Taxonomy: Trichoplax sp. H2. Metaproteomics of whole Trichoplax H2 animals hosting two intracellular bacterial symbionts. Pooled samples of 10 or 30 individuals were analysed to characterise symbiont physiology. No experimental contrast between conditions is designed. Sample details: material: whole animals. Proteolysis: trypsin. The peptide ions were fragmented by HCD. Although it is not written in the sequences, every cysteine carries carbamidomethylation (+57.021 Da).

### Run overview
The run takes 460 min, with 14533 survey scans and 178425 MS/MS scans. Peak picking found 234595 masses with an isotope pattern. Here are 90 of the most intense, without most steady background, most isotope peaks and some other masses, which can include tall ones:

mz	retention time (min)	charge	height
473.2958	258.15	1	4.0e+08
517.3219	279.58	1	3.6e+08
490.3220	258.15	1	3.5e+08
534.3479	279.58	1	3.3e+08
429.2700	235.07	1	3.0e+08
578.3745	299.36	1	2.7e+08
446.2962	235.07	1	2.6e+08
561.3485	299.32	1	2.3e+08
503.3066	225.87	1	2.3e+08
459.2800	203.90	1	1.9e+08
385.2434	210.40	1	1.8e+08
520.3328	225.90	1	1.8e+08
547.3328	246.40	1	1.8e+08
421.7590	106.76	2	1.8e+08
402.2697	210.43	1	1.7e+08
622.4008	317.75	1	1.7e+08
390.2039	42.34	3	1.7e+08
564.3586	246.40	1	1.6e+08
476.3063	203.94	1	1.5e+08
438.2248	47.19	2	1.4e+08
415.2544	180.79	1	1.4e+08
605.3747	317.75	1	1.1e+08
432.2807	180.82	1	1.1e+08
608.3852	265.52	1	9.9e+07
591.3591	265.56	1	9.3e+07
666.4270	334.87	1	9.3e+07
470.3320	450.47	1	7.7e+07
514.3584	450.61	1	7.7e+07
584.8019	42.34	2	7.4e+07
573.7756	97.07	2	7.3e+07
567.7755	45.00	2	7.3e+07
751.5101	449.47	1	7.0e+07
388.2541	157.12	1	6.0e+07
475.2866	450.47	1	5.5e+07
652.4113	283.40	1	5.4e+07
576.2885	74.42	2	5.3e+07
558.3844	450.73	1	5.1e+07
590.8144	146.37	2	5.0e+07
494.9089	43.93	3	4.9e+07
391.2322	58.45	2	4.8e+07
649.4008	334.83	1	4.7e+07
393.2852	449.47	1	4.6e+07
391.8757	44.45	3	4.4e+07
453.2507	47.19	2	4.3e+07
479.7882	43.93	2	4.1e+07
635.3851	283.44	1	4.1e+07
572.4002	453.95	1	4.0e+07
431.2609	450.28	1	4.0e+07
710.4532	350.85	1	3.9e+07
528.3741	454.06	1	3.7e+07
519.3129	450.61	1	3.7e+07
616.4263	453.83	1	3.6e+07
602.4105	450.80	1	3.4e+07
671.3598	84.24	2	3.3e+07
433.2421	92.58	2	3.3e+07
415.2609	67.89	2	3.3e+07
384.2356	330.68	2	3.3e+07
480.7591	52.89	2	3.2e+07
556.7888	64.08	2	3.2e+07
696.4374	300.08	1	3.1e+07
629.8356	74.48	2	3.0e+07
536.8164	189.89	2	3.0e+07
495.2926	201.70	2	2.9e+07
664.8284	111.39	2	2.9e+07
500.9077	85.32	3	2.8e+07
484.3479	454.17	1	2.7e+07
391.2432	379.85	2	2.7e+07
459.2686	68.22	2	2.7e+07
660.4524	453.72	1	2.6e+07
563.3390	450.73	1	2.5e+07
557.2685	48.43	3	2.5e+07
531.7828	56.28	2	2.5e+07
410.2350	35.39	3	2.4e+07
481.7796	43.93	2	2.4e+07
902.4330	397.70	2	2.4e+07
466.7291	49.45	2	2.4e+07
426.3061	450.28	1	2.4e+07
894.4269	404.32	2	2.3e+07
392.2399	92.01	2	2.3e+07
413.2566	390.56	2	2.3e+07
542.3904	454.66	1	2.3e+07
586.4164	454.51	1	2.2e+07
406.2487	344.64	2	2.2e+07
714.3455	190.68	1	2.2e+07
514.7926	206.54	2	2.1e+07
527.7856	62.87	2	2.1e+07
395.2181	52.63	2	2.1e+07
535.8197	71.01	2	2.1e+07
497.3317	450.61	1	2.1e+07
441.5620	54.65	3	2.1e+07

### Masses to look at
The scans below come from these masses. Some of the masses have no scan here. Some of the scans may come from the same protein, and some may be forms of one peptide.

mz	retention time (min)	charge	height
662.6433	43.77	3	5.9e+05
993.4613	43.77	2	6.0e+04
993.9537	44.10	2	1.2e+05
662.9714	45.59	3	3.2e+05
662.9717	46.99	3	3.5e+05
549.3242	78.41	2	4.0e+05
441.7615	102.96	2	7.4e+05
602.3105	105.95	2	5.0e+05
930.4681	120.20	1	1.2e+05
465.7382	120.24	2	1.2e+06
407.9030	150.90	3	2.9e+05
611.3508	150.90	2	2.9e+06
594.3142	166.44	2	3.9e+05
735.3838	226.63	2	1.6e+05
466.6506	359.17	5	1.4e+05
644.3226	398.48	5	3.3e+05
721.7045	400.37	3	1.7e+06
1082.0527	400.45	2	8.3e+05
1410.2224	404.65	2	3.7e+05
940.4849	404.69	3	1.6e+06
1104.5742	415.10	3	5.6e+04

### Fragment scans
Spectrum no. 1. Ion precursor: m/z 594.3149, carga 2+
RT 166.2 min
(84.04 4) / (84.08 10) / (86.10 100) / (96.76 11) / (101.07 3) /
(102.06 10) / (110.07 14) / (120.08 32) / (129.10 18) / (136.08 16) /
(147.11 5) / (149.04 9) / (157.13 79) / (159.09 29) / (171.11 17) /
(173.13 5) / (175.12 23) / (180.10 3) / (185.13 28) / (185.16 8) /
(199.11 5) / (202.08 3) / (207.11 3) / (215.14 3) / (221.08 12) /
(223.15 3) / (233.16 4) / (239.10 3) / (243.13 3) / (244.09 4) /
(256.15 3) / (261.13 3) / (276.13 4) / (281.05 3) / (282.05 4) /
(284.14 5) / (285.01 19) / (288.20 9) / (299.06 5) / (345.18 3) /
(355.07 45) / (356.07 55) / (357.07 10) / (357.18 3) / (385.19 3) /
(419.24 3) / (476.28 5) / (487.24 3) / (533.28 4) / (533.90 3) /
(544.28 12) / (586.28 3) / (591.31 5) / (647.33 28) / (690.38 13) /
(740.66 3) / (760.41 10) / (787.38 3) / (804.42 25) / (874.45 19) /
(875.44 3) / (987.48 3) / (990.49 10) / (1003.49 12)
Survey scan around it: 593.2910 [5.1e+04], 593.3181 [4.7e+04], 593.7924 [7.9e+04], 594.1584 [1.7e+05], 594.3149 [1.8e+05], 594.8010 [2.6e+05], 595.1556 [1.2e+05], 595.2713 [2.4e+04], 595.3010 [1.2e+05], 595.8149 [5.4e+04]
Putative peptide: AIENINNMLR
How sure: 0.99
Alternative assignments: n/a
Protein: Uncharacterized protein (TRIADDRAFT_56433, B3RY44, Trichoplax adhaerens)
Marked peaks: [(84.04, "Imm-E-H2O"), (86.10, "Imm-L/I"), (102.06, "Imm-E"), (157.13, "a2"), (175.12, "y1"), (185.13, "b2"), (288.20, "y2"), (357.18, "internal IEN"), (419.24, "y3"), (533.28, "y4"), (647.33, "y5"), (760.41, "y6"), (874.45, "y7"), (1003.49, "y8")]
Probable second peptide in the scan: TPWNVDTLSR, 2+, precursor 594.80. Ions: b2 199.11, b3 385.19, y4 476.28, y5 591.31, y6 690.38, y7 804.42, y8 990.49

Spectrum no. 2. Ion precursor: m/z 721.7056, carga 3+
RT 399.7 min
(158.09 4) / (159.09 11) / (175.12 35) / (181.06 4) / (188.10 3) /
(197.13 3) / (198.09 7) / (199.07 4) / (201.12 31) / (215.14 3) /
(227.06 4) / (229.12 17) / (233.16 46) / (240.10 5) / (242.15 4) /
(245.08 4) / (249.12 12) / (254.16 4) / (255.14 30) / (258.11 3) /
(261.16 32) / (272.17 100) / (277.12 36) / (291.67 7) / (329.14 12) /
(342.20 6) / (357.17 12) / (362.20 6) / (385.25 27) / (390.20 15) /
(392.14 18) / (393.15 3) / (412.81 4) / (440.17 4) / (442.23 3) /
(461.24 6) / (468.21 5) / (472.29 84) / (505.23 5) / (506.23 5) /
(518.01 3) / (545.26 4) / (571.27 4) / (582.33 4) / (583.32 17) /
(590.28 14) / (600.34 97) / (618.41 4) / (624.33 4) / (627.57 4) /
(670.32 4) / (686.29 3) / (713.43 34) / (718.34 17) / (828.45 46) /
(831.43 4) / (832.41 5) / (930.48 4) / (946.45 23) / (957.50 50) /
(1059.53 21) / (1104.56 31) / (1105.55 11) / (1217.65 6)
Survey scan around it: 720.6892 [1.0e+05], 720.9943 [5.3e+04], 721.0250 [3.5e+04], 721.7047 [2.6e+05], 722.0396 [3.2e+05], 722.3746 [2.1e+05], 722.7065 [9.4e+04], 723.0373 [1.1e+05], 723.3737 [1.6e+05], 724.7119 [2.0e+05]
Putative peptide: LFEAEQLDLFEDIQSLPR
How sure: 0.99
Alternative assignments: n/a
Protein: Uncharacterized protein (TRIADDRAFT_56433, B3RY44, Trichoplax adhaerens)
Marked peaks: [(158.09, "y1-NH3"), (175.12, "y1"), (201.12, "internal SL"), (227.06, "internal ED-H2O"), (229.12, "internal LD"), (233.16, "a2"), (240.10, "internal EQ-H2O"), (242.15, "internal QL"), (245.08, "internal ED"), (249.12, "internal FE-CO"), (254.16, "y2-H2O"), (255.14, "y2-NH3"), (258.11, "internal EQ"), (261.16, "b2"), (272.17, "y2"), (277.12, "internal FE"), (291.67, "y5-H2O^2+"), (329.14, "internal AEQ"), (342.20, "internal LDL"), (357.17, "internal QLD"), (362.20, "a3"), (385.25, "y3"), (390.20, "b3"), (392.14, "internal FED"), (442.23, "internal AEQL"), (461.24, "b4"), (472.29, "y4"), (505.23, "internal DLFE"), (583.32, "y5-NH3"), (590.28, "b5"), (600.34, "y5"), (713.43, "y6"), (718.34, "b6"), (828.45, "y7"), (831.43, "b7"), (946.45, "b8"), (957.50, "y8"), (1059.53, "b9"), (1104.56, "y9"), (1217.65, "y10")]

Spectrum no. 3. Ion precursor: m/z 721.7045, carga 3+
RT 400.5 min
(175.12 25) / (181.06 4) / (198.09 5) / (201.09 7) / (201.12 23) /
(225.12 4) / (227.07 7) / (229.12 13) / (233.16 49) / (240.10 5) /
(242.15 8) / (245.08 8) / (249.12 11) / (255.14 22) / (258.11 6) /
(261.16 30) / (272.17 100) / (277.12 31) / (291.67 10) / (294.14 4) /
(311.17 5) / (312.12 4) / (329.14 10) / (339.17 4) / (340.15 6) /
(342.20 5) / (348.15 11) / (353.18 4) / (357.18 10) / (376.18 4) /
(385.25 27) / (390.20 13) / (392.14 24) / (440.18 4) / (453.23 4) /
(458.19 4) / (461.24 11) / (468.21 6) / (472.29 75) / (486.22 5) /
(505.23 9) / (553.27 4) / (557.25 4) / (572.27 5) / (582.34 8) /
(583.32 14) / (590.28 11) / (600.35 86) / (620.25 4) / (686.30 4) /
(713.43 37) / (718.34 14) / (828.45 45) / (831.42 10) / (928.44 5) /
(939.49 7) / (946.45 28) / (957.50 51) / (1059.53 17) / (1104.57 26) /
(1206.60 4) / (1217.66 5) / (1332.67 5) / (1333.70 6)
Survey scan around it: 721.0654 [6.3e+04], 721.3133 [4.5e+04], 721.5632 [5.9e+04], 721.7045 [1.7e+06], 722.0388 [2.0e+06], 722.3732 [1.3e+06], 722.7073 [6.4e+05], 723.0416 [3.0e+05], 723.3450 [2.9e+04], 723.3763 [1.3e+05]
The same precursor as scan 2. Recurring here: that scan's y2, y3, y4, y5, y6, y7, y8 and y9.
Putative peptide: LFEAEQLDLFEDIQSLPR
How sure: 0.99
Alternative assignments: n/a
Protein: Uncharacterized protein (TRIADDRAFT_56433, B3RY44, Trichoplax adhaerens)
Marked peaks: [(175.12, "y1"), (201.09, "internal EA"), (201.12, "internal SL"), (227.07, "internal ED-H2O"), (229.12, "internal LD"), (233.16, "a2"), (240.10, "internal EQ-H2O"), (242.15, "internal QL"), (245.08, "internal ED"), (249.12, "internal FE-CO"), (255.14, "y2-NH3"), (258.11, "internal EQ"), (261.16, "b2"), (272.17, "y2"), (277.12, "internal FE"), (291.67, "y5-H2O^2+"), (329.14, "internal AEQ"), (342.20, "internal LDL"), (348.15, "internal FEA"), (357.18, "internal QLD"), (376.18, "internal DLF"), (385.25, "y3"), (390.20, "b3"), (392.14, "internal FED"), (458.19, "internal EAEQ"), (461.24, "b4"), (472.29, "y4"), (486.22, "internal EQLD"), (505.23, "internal DLFE"), (572.27, "b5-H2O"), (582.34, "y5-H2O"), (583.32, "y5-NH3"), (590.28, "b5"), (600.35, "y5"), (713.43, "y6"), (718.34, "b6"), (828.45, "y7"), (831.42, "b7"), (928.44, "b8-H2O"), (939.49, "y8-H2O"), (946.45, "b8"), (957.50, "y8"), (1059.53, "b9"), (1104.57, "y9"), (1206.60, "b10"), (1332.67, "y11")]

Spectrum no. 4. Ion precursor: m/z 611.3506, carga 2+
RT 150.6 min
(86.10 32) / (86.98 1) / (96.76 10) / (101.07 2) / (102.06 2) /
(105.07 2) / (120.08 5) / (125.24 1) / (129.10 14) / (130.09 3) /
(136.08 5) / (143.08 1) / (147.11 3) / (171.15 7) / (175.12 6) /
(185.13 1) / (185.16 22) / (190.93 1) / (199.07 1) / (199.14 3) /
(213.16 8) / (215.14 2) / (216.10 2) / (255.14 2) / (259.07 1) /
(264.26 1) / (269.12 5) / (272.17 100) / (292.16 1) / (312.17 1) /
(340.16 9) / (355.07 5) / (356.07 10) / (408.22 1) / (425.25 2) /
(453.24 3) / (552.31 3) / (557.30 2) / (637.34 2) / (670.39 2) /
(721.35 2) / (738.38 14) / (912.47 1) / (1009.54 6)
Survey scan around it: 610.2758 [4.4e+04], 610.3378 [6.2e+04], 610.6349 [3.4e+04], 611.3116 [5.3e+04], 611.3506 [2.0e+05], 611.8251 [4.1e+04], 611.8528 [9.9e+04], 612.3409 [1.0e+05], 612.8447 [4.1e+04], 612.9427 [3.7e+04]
Putative peptide: IVPGNALVADPR
How sure: 0.99
Alternative assignments: n/a
Protein: Uncharacterized protein (TRIADDRAFT_56433, B3RY44, Trichoplax adhaerens)
Marked peaks: [(86.10, "Imm-L/I"), (175.12, "y1"), (185.13, "internal AL"), (185.16, "a2"), (213.16, "b2"), (255.14, "y2-NH3"), (269.12, "internal PGN"), (272.17, "y2"), (340.16, "internal PGNA"), (453.24, "internal PGNAL"), (552.31, "b6"), (557.30, "y5"), (670.39, "y6"), (1009.54, "y10")]

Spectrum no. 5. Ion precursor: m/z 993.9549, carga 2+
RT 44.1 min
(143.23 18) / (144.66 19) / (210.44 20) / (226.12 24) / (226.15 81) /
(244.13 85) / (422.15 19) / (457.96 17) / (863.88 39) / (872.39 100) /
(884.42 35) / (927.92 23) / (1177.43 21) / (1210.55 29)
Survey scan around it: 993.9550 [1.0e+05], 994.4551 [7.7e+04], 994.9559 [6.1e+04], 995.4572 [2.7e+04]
Putative peptide: KDPKPNQEASN(deam)GIANSDSN
How sure: 0.35
Alternative assignments: KDPKPNQEASNGIAN(deam)SDSN [0.05]
The site of the modification is ambiguous.
Protein: Uncharacterized protein (TRIADDRAFT_56433, B3RY44, Trichoplax adhaerens), if the peptide is right
Marked peaks (first sequence): [(226.12, "b2-H2O"), (226.15, "internal PK"), (244.13, "b2"), (422.15, "y4"), (863.88, "y17-NH3^2+"), (872.39, "y17^2+"), (884.42, "b17^2+"), (927.92, "b18^2+"), (1210.55, "b11")]

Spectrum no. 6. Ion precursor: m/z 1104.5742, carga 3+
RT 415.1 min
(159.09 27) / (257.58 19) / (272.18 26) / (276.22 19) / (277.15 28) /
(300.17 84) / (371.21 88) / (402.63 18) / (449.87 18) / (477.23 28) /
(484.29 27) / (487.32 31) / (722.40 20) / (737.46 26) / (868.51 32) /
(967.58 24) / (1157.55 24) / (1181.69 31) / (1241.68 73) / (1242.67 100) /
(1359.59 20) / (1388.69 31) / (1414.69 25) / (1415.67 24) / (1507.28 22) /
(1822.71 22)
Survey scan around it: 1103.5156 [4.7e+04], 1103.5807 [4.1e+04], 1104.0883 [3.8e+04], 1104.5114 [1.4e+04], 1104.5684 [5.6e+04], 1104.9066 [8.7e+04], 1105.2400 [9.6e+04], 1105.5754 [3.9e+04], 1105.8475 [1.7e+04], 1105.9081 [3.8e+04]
Putative peptide: IWALADIDRDDQLDVDEFTLVMHLIQVK
How sure: 0.90
Alternative assignments: n/a
Protein: Uncharacterized protein (TRIADDRAFT_56433, B3RY44, Trichoplax adhaerens)
Marked peaks: [(159.09, "Imm-W"), (272.18, "a2"), (300.17, "b2"), (371.21, "b3"), (484.29, "b4"), (487.32, "y4"), (737.46, "y6"), (868.51, "y7"), (967.58, "y8"), (1181.69, "y10"), (1414.69, "y24^2+")]

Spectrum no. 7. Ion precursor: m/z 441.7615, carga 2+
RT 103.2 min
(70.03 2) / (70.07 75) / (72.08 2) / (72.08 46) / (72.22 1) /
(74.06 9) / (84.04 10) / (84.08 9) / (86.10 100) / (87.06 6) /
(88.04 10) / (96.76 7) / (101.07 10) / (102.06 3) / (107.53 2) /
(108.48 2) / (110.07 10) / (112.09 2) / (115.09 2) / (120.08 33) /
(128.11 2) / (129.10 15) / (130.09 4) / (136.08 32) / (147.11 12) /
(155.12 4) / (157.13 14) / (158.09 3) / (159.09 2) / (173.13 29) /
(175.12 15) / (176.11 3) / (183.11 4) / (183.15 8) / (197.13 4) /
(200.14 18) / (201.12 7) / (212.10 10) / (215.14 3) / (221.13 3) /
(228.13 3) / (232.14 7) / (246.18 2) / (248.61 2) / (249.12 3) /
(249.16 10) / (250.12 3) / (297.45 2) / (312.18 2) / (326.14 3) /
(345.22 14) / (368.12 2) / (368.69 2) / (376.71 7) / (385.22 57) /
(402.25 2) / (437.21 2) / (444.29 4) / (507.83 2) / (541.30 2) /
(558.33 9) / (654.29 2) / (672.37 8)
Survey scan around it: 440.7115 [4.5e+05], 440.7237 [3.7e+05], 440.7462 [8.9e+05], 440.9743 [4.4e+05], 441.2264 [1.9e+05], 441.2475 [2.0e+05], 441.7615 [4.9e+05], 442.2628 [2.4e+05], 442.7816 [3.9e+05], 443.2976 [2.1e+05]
Putative peptide: LPNNVLGR
How sure: 0.99
Alternative assignments: n/a
Protein: Uncharacterized protein (TRIADDRAFT_56433, B3RY44, Trichoplax adhaerens)
Marked peaks: [(70.07, "Imm-P"), (72.08, "Imm-V"), (86.10, "Imm-L/I"), (87.06, "Imm-N"), (112.09, "Imm-R-NH3"), (158.09, "y1-NH3"), (175.12, "y1"), (183.15, "a2"), (212.10, "internal PN"), (232.14, "y2"), (326.14, "internal PNN"), (345.22, "y3"), (376.71, "y7-NH3^2+"), (385.22, "y7^2+"), (444.29, "y4"), (541.30, "y5-NH3"), (558.33, "y5"), (672.37, "y6")]

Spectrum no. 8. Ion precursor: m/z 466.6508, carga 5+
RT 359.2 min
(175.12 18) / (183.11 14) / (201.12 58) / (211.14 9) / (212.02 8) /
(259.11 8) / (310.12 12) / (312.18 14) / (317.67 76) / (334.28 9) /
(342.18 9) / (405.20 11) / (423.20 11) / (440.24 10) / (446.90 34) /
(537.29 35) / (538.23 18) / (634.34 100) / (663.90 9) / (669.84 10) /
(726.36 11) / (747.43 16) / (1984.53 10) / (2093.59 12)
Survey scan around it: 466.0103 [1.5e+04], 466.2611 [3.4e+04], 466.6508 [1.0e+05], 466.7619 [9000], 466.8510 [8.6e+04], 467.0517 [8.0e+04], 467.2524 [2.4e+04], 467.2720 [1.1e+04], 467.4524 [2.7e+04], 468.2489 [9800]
Putative peptide: LDGHDLPDKLPIHMIPPQHR
How sure: 0.90
Alternative assignments: n/a
Protein: Uncharacterized protein (TRIADDRAFT_56433, B3RY44, Trichoplax adhaerens)
Marked peaks: [(175.12, "y1"), (201.12, "a2"), (211.14, "internal LP"), (310.12, "internal DGH"), (312.18, "y2"), (317.67, "y5^2+"), (342.18, "internal MIP"), (423.20, "b4"), (440.24, "y3"), (537.29, "y4"), (538.23, "b5"), (634.34, "y5"), (747.43, "y6")]

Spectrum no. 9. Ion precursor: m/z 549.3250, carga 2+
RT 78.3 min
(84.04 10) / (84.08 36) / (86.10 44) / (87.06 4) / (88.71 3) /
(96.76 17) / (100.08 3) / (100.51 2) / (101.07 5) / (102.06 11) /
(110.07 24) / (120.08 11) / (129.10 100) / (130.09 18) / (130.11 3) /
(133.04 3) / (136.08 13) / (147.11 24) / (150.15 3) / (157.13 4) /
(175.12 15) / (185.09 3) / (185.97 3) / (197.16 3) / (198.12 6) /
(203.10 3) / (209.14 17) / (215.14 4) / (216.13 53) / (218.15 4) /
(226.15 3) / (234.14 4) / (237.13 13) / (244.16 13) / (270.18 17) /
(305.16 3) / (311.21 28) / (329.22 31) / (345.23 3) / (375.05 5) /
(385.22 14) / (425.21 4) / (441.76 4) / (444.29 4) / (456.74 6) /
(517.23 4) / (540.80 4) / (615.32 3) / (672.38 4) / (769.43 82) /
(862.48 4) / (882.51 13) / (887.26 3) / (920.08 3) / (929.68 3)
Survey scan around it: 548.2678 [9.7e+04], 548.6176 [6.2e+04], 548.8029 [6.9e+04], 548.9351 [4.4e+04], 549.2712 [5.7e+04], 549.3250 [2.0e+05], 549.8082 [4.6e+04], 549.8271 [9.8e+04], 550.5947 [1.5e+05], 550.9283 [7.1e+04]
Compared with scan 7, the neutral mass is about 215.13 Da heavier. Shared peaks include scan 7's y1, y3, y4, y6 and y7^2+.
Putative peptide: SKLPNNVLGR
How sure: 0.99
Alternative assignments: n/a
Protein: Uncharacterized protein (TRIADDRAFT_56433, B3RY44, Trichoplax adhaerens)
Marked peaks: [(84.08, "Imm-K-NH3"), (86.10, "Imm-L/I"), (87.06, "Imm-N"), (175.12, "y1"), (198.12, "b2-H2O"), (216.13, "b2"), (270.18, "internal VLG"), (311.21, "b3-H2O"), (329.22, "b3"), (345.23, "y3"), (385.22, "y7^2+"), (425.21, "internal PNNV"), (441.76, "y8^2+"), (444.29, "y4"), (672.38, "y6"), (769.43, "y7"), (882.51, "y8")]

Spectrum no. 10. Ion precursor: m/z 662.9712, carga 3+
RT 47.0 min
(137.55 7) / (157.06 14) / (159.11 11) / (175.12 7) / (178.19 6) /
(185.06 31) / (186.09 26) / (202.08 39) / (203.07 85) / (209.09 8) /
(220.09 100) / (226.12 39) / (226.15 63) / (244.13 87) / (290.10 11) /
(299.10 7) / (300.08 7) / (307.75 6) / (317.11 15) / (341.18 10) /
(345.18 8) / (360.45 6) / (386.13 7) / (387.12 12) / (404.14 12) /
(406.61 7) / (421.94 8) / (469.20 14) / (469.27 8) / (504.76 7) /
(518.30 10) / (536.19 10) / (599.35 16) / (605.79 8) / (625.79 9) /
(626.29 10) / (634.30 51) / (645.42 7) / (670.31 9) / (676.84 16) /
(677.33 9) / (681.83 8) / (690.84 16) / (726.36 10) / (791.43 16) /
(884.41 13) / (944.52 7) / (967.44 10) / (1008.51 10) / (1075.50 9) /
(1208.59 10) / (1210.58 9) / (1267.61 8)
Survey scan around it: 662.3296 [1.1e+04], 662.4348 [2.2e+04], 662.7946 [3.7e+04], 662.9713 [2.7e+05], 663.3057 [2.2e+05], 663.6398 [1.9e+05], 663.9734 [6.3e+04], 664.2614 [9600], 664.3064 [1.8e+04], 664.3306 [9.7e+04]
Putative peptide: KDPKPNQEASN(deam)GIANSDSN
How sure: 0.95
Alternative assignments: n/a
Protein: Uncharacterized protein (TRIADDRAFT_56433, B3RY44, Trichoplax adhaerens)
Marked peaks: [(186.09, "internal AN"), (202.08, "y2-H2O"), (203.07, "y2-NH3"), (220.09, "y2"), (226.12, "b2-H2O"), (226.15, "internal PK"), (244.13, "b2"), (290.10, "internal SDS"), (317.11, "y3-H2O"), (341.18, "b3"), (404.14, "y4-H2O"), (469.20, "internal PNQE"), (469.27, "b4"), (504.76, "b9^2+"), (536.19, "y5"), (605.79, "b11^2+"), (625.79, "b12-NH3^2+"), (626.29, "b12-NH3^2+ isotope"), (634.30, "b12^2+"), (681.83, "b13-H2O^2+"), (690.84, "b13^2+"), (726.36, "b14^2+"), (884.41, "b17^2+"), (1008.51, "b9"), (1210.58, "b11")]

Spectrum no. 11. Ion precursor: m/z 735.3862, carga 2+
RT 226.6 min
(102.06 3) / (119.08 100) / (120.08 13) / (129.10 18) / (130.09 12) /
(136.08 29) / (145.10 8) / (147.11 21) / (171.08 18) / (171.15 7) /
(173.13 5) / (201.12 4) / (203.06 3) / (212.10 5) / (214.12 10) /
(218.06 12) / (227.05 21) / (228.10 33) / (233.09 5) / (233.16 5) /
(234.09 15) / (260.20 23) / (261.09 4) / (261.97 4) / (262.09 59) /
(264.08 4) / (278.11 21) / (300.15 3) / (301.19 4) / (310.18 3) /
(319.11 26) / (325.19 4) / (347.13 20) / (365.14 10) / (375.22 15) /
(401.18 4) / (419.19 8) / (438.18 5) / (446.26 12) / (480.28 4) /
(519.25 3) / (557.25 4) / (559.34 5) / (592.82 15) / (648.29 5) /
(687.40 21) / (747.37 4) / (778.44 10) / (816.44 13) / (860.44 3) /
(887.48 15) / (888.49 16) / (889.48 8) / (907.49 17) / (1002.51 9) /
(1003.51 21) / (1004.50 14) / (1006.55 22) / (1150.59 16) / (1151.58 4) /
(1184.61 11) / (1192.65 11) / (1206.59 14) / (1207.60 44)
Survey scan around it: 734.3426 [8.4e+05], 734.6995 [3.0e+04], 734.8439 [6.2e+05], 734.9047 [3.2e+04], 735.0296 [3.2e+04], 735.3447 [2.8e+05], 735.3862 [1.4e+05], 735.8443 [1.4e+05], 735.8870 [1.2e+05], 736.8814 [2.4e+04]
Putative peptide: YNSVVEGLQGLYK
How sure: 0.99
Alternative assignments: n/a
Protein: Uncharacterized protein (TRIADDRAFT_56433, B3RY44, Trichoplax adhaerens)
Marked peaks: [(102.06, "Imm-E"), (129.10, "y1-H2O"), (130.09, "y1-NH3"), (136.08, "Imm-Y"), (147.11, "y1"), (261.09, "b2-NH3"), (278.11, "b2"), (300.15, "internal EGL"), (310.18, "y2"), (347.13, "b3-H2O"), (480.28, "y4"), (778.44, "y7"), (889.48, "y8-H2O"), (907.49, "y8"), (1006.55, "y9"), (1192.65, "y11")]
Probable second peptide in the scan: TCGFDAEGALADLK, 2+, precursor 734.34. Ions: y2 260.20, b2 262.09, b3 319.11, y3 375.22, y4 446.26, y5 559.34, y7 687.40, y8 816.44, y9 887.48, y10 1002.51, y12 1206.59

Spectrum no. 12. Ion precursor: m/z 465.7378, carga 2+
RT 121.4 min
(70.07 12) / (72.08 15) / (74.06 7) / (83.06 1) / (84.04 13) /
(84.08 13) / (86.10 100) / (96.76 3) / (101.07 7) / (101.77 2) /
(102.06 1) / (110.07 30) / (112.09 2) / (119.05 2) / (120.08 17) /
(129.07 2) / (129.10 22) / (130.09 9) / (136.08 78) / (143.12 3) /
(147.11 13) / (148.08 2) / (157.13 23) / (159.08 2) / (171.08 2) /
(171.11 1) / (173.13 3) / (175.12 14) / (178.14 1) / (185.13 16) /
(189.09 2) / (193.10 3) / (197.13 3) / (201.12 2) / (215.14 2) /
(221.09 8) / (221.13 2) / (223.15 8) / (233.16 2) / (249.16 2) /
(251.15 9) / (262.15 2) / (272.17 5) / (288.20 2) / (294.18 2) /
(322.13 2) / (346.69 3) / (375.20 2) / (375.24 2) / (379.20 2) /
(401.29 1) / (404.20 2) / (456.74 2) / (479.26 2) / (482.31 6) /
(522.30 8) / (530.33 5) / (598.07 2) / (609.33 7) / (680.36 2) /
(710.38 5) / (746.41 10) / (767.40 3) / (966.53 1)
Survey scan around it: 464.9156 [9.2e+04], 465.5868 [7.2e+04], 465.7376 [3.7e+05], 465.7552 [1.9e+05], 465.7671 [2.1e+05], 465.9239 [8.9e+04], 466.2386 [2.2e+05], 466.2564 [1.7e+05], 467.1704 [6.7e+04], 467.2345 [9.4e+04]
Putative peptide: YGTSFLSR
How sure: 0.99
Alternative assignments: n/a
Protein: Uncharacterized protein (TRIADDRAFT_56433, B3RY44, Trichoplax adhaerens)
Marked peaks: [(74.06, "Imm-T"), (86.10, "Imm-L/I"), (112.09, "Imm-R-NH3"), (120.08, "Imm-F"), (136.08, "Imm-Y"), (159.08, "internal GT"), (171.08, "internal TS-H2O"), (173.13, "internal LS-CO"), (175.12, "y1"), (189.09, "internal TS"), (193.10, "a2"), (201.12, "internal LS"), (221.09, "b2"), (262.15, "y2"), (322.13, "b3"), (346.69, "y6-H2O^2+"), (375.20, "y7-H2O^2+"), (375.24, "y3"), (522.30, "y4"), (609.33, "y5"), (710.38, "y6"), (767.40, "y7")]

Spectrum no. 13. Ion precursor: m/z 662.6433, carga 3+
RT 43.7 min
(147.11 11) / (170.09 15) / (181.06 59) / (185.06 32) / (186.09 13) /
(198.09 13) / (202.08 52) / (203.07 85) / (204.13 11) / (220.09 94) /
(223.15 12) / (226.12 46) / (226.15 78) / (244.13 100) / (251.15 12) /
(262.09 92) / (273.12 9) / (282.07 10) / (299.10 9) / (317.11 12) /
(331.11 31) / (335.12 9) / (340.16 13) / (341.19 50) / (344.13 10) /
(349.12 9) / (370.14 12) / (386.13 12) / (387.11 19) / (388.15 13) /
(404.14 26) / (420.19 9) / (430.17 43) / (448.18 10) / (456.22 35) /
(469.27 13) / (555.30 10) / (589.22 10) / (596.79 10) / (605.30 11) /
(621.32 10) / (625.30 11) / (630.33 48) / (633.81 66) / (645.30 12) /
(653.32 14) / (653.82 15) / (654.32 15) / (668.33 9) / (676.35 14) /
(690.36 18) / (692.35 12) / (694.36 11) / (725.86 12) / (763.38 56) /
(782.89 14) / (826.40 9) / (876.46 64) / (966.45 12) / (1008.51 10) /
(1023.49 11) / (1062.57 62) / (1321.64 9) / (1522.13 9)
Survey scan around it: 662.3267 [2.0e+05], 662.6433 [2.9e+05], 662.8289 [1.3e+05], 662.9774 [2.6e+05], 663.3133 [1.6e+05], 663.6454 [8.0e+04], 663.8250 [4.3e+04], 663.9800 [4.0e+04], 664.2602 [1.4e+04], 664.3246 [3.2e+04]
Relative to scan 10, this peptide measures about 0.98 Da lighter. The peaks in common include scan 10's b2, b4, b9 and y2. Moved by the same mass, divided by the ion's charge: scan 10's b11^2+ to 605.30, b12^2+ to 633.81, b13^2+ to 690.36, b14^2+ to 725.86.
Putative peptide: KDPKPNQEASNGIANSDSN
How sure: 0.99
Alternative assignments: n/a
Protein: Uncharacterized protein (TRIADDRAFT_56433, B3RY44, Trichoplax adhaerens)
Marked peaks: [(202.08, "y2-H2O"), (203.07, "y2-NH3"), (220.09, "y2"), (226.12, "b2-H2O"), (244.13, "b2"), (273.12, "internal ASN"), (317.11, "y3-H2O"), (335.12, "y3"), (340.16, "internal PNQ"), (388.15, "internal ANSD"), (404.14, "y4-H2O"), (469.27, "b4"), (589.22, "y6-H2O"), (605.30, "b11^2+"), (625.30, "b12-NH3^2+"), (633.81, "b12^2+"), (690.36, "b13^2+"), (725.86, "b14^2+"), (782.89, "b15^2+"), (826.40, "b16^2+"), (1008.51, "b9")]

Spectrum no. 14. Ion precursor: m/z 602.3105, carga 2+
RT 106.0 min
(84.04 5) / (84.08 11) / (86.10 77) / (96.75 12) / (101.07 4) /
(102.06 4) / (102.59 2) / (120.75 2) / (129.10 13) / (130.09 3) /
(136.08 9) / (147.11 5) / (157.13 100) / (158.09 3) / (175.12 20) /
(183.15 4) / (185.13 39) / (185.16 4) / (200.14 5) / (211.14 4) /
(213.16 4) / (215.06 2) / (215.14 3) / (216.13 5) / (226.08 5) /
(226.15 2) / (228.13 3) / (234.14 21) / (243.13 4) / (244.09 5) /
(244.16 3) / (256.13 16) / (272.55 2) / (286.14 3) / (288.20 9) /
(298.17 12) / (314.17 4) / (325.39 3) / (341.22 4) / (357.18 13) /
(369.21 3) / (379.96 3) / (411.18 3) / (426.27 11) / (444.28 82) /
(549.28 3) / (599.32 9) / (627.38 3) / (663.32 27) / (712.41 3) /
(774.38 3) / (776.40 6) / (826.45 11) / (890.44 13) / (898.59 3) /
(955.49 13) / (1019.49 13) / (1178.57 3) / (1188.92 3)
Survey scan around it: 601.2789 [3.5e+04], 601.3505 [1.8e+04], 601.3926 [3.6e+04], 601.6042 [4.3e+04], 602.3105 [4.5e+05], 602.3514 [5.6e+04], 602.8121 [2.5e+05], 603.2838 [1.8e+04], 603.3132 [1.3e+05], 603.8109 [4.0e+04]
Against scan 1, this peptide measures about 15.99 Da heavier. Recurring here: scan 1's b2, y1 and y2. Shifted by that mass: that scan's y4 to 549.28, y5 to 663.32, y6 to 776.40, y7 to 890.44, y8 to 1019.49.
Putative peptide: AIENINNM(ox)LR
How sure: 0.99
Alternative assignments: n/a
Protein: Uncharacterized protein (TRIADDRAFT_56433, B3RY44, Trichoplax adhaerens)
Marked peaks: [(84.04, "Imm-E-H2O"), (86.10, "Imm-L/I"), (102.06, "Imm-E"), (157.13, "a2"), (158.09, "y1-NH3"), (175.12, "y1"), (185.13, "b2"), (200.14, "internal NI-CO"), (215.14, "internal IE-CO"), (226.08, "internal EN-H2O"), (228.13, "internal NI"), (243.13, "internal IE"), (244.09, "internal EN"), (288.20, "y2"), (314.17, "b3"), (357.18, "internal IEN"), (411.18, "b4-NH3"), (549.28, "y4"), (599.32, "y5-CH4SO"), (663.32, "y5"), (712.41, "y6-CH4SO"), (776.40, "y6"), (826.45, "y7-CH4SO"), (890.44, "y7"), (955.49, "y8-CH4SO"), (1019.49, "y8")]

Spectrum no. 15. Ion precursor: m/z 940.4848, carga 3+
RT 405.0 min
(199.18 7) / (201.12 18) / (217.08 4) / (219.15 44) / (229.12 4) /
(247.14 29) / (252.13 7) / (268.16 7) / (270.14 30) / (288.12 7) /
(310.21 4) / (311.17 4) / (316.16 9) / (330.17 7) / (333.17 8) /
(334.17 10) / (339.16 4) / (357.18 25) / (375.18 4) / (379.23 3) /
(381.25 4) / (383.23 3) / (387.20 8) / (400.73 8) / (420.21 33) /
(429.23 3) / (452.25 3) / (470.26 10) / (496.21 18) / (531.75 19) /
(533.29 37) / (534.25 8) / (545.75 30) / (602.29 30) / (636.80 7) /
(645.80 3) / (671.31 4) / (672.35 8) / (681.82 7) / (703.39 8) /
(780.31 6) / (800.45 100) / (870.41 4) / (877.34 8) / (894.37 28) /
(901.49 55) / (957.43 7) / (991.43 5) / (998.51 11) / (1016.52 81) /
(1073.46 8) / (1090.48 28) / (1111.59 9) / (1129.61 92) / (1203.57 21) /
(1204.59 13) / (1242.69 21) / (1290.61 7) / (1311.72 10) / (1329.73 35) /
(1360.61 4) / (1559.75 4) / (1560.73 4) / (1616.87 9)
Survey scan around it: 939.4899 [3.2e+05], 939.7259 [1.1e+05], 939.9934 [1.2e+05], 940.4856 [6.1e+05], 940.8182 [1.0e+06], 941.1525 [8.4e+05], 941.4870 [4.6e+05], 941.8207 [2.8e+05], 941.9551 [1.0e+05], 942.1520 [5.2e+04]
Putative peptide: FVSAEMDNPVISSLSIIDTPGILSGEK
How sure: 0.99
Alternative assignments: n/a
Protein: Uncharacterized protein (TRIADDRAFT_56433, B3RY44, Trichoplax adhaerens)
Marked peaks: [(201.12, "internal IS"), (217.08, "internal DT"), (219.15, "a2"), (229.12, "internal ID"), (247.14, "b2"), (268.16, "internal PGI"), (288.12, "internal SAE"), (310.21, "internal PVI"), (311.17, "internal NPV"), (316.16, "b3-H2O"), (330.17, "internal IDT"), (333.17, "y3"), (334.17, "b3"), (375.18, "internal SSLS"), (381.25, "internal PGIL"), (387.20, "b4-H2O"), (400.73, "y8^2+"), (420.21, "y4"), (429.23, "internal SIID"), (533.29, "y5"), (534.25, "b5"), (703.39, "y7"), (800.45, "y8"), (877.34, "b8-NH3"), (894.37, "b8"), (901.49, "y9"), (998.51, "y10-H2O"), (1016.52, "y10"), (1073.46, "b10-NH3"), (1090.48, "b10"), (1111.59, "y11-H2O"), (1129.61, "y11"), (1203.57, "b11"), (1242.69, "y12"), (1290.61, "b12"), (1311.72, "y13-H2O"), (1329.73, "y13"), (1360.61, "b13-NH3"), (1560.73, "b15-NH3"), (1616.87, "y16")]

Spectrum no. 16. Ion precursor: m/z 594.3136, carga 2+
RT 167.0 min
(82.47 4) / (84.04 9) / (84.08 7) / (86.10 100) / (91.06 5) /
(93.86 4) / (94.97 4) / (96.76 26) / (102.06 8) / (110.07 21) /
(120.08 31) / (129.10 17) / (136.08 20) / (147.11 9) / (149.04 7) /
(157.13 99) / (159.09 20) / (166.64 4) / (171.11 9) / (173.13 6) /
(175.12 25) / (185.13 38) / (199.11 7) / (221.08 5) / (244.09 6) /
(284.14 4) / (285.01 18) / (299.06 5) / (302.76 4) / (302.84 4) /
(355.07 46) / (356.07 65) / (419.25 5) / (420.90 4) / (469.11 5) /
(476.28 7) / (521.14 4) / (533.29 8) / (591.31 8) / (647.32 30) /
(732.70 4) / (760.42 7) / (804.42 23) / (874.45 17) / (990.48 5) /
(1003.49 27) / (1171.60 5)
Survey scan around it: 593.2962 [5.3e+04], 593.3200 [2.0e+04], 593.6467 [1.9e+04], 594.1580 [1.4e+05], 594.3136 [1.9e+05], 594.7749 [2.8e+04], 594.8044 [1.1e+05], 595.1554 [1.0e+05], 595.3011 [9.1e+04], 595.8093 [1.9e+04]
Same precursor as scan 1. Shared peaks include scan 1's b2, y1, y4, y5, y6, y7 and y8.
Putative peptide: AIENINNMLR
How sure: 0.99
Alternative assignments: n/a
Protein: Uncharacterized protein (TRIADDRAFT_56433, B3RY44, Trichoplax adhaerens)
Marked peaks: [(84.04, "Imm-E-H2O"), (86.10, "Imm-L/I"), (102.06, "Imm-E"), (157.13, "a2"), (175.12, "y1"), (185.13, "b2"), (244.09, "internal EN"), (419.25, "y3"), (533.29, "y4"), (647.32, "y5"), (760.42, "y6"), (874.45, "y7"), (1003.49, "y8")]

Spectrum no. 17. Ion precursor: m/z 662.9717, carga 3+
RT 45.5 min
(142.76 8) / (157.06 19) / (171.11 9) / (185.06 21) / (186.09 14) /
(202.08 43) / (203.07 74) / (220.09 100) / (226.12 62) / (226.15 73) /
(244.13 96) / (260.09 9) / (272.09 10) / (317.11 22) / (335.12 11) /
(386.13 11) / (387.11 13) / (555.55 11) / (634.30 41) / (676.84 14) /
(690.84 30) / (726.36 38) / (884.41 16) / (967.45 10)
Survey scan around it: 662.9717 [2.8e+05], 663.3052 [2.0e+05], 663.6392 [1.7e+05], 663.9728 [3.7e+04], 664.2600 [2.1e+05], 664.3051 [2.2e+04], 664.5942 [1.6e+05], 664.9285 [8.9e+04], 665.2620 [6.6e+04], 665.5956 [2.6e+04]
The same precursor as scan 10. Recurring here: scan 10's b2, b12^2+, b13^2+, b14^2+, b17^2+ and y2.
Putative peptide: KDPKPNQEASN(deam)GIANSDSN
How sure: 0.70
Alternative assignments: KDPKPN(deam)QEASNGIANSDSN [0.15]
The site of the modification is ambiguous.
Protein: Uncharacterized protein (TRIADDRAFT_56433, B3RY44, Trichoplax adhaerens)
Marked peaks (first sequence): [(171.11, "internal GI"), (186.09, "internal AN"), (202.08, "y2-H2O"), (203.07, "y2-NH3"), (220.09, "y2"), (226.12, "b2-H2O"), (226.15, "internal PK"), (244.13, "b2"), (260.09, "internal SN(deam)G"), (317.11, "y3-H2O"), (335.12, "y3"), (634.30, "b12^2+"), (690.84, "b13^2+"), (726.36, "b14^2+"), (884.41, "b17^2+")]

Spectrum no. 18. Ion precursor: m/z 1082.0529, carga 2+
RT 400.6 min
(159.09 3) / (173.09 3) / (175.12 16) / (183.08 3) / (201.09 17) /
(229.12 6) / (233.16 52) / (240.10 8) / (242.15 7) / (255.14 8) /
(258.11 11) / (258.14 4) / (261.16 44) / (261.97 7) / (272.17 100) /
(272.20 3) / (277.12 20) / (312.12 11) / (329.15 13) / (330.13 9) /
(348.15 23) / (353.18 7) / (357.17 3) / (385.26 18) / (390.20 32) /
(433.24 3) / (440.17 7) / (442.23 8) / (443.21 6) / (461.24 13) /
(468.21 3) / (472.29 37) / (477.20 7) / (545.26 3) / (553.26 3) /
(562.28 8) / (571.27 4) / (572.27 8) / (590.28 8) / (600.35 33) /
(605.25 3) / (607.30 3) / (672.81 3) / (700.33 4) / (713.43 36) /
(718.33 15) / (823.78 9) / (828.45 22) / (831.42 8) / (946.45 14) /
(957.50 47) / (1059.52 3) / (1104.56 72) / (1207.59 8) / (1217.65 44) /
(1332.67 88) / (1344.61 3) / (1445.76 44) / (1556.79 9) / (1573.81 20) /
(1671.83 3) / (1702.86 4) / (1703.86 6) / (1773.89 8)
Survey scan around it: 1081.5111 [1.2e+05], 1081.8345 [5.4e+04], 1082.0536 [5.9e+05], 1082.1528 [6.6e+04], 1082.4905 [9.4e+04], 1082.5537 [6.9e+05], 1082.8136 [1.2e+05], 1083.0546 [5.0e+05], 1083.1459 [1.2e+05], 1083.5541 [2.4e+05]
The same neutral mass as scan 3, in a different charge state and at about the same time. Recurring here: scan 3's y3, y4, y5, y6, y7, y8, y9 and y11.
Putative peptide: LFEAEQLDLFEDIQSLPR
How sure: 0.99
Alternative assignments: n/a
Protein: Uncharacterized protein (TRIADDRAFT_56433, B3RY44, Trichoplax adhaerens)
Marked peaks: [(173.09, "internal EA-CO"), (175.12, "y1"), (183.08, "internal EA-H2O"), (201.09, "internal EA"), (229.12, "internal LD"), (233.16, "a2"), (240.10, "internal EQ-H2O"), (242.15, "internal QL"), (255.14, "y2-NH3"), (258.11, "internal EQ"), (261.16, "b2"), (272.17, "y2"), (277.12, "internal FE"), (312.12, "internal EAE-H2O"), (329.15, "internal AEQ"), (330.13, "internal EAE"), (348.15, "internal FEA"), (357.17, "internal QLD"), (385.26, "y3"), (390.20, "b3"), (433.24, "a4"), (442.23, "internal AEQL"), (461.24, "b4"), (472.29, "y4"), (477.20, "internal FEAE"), (562.28, "a5"), (572.27, "b5-H2O"), (590.28, "b5"), (600.35, "y5"), (700.33, "b6-H2O"), (713.43, "y6"), (718.33, "b6"), (828.45, "y7"), (831.42, "b7"), (946.45, "b8"), (957.50, "y8"), (1104.56, "y9"), (1217.65, "y10"), (1332.67, "y11"), (1445.76, "y12"), (1556.79, "y13-NH3"), (1573.81, "y13"), (1702.86, "y14"), (1703.86, "y14 isotope"), (1773.89, "y15")]

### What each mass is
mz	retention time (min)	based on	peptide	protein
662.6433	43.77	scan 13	KDPKPNQEASNGIANSDSN	Uncharacterized protein (B3RY44)
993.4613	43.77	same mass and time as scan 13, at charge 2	KDPKPNQEASNGIANSDSN	Uncharacterized protein (B3RY44)
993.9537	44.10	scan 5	KDPKPNQEASN(deam)GIANSDSN (only a guess)	Uncharacterized protein (B3RY44), if the peptide is right
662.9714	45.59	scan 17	KDPKPNQEASN(deam)GIANSDSN (site uncertain)	Uncharacterized protein (B3RY44)
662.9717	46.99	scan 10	KDPKPNQEASN(deam)GIANSDSN	Uncharacterized protein (B3RY44)
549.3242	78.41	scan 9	SKLPNNVLGR	Uncharacterized protein (B3RY44)
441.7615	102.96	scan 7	LPNNVLGR	Uncharacterized protein (B3RY44)
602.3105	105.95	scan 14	AIENINNM(ox)LR	Uncharacterized protein (B3RY44)
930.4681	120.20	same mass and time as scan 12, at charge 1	YGTSFLSR	Uncharacterized protein (B3RY44)
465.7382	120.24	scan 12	YGTSFLSR	Uncharacterized protein (B3RY44)
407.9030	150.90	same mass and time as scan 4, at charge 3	IVPGNALVADPR	Uncharacterized protein (B3RY44)
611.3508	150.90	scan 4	IVPGNALVADPR	Uncharacterized protein (B3RY44)
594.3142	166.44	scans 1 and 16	AIENINNMLR	Uncharacterized protein (B3RY44)
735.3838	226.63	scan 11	YNSVVEGLQGLYK	Uncharacterized protein (B3RY44)
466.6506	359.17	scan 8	LDGHDLPDKLPIHMIPPQHR	Uncharacterized protein (B3RY44)
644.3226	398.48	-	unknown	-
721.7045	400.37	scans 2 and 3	LFEAEQLDLFEDIQSLPR	Uncharacterized protein (B3RY44)
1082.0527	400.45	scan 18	LFEAEQLDLFEDIQSLPR	Uncharacterized protein (B3RY44)
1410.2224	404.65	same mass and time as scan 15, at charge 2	FVSAEMDNPVISSLSIIDTPGILSGEK	Uncharacterized protein (B3RY44)
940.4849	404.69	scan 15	FVSAEMDNPVISSLSIIDTPGILSGEK	Uncharacterized protein (B3RY44)
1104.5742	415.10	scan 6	IWALADIDRDDQLDVDEFTLVMHLIQVK	Uncharacterized protein (B3RY44)

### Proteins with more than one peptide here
- Scans 1, 2, 3, 4, 6, 7, 8, 9, 10, 11, 12, 13, 14, 15, 16, 17 and 18: 11 peptides of Uncharacterized protein (TRIADDRAFT_56433, B3RY44, Trichoplax adhaerens). These scans cover residues 47-59, 137-148, 157-191, 299-316, 407-416 and 501-577 of its 577 residues. Scan 5 may belong here too.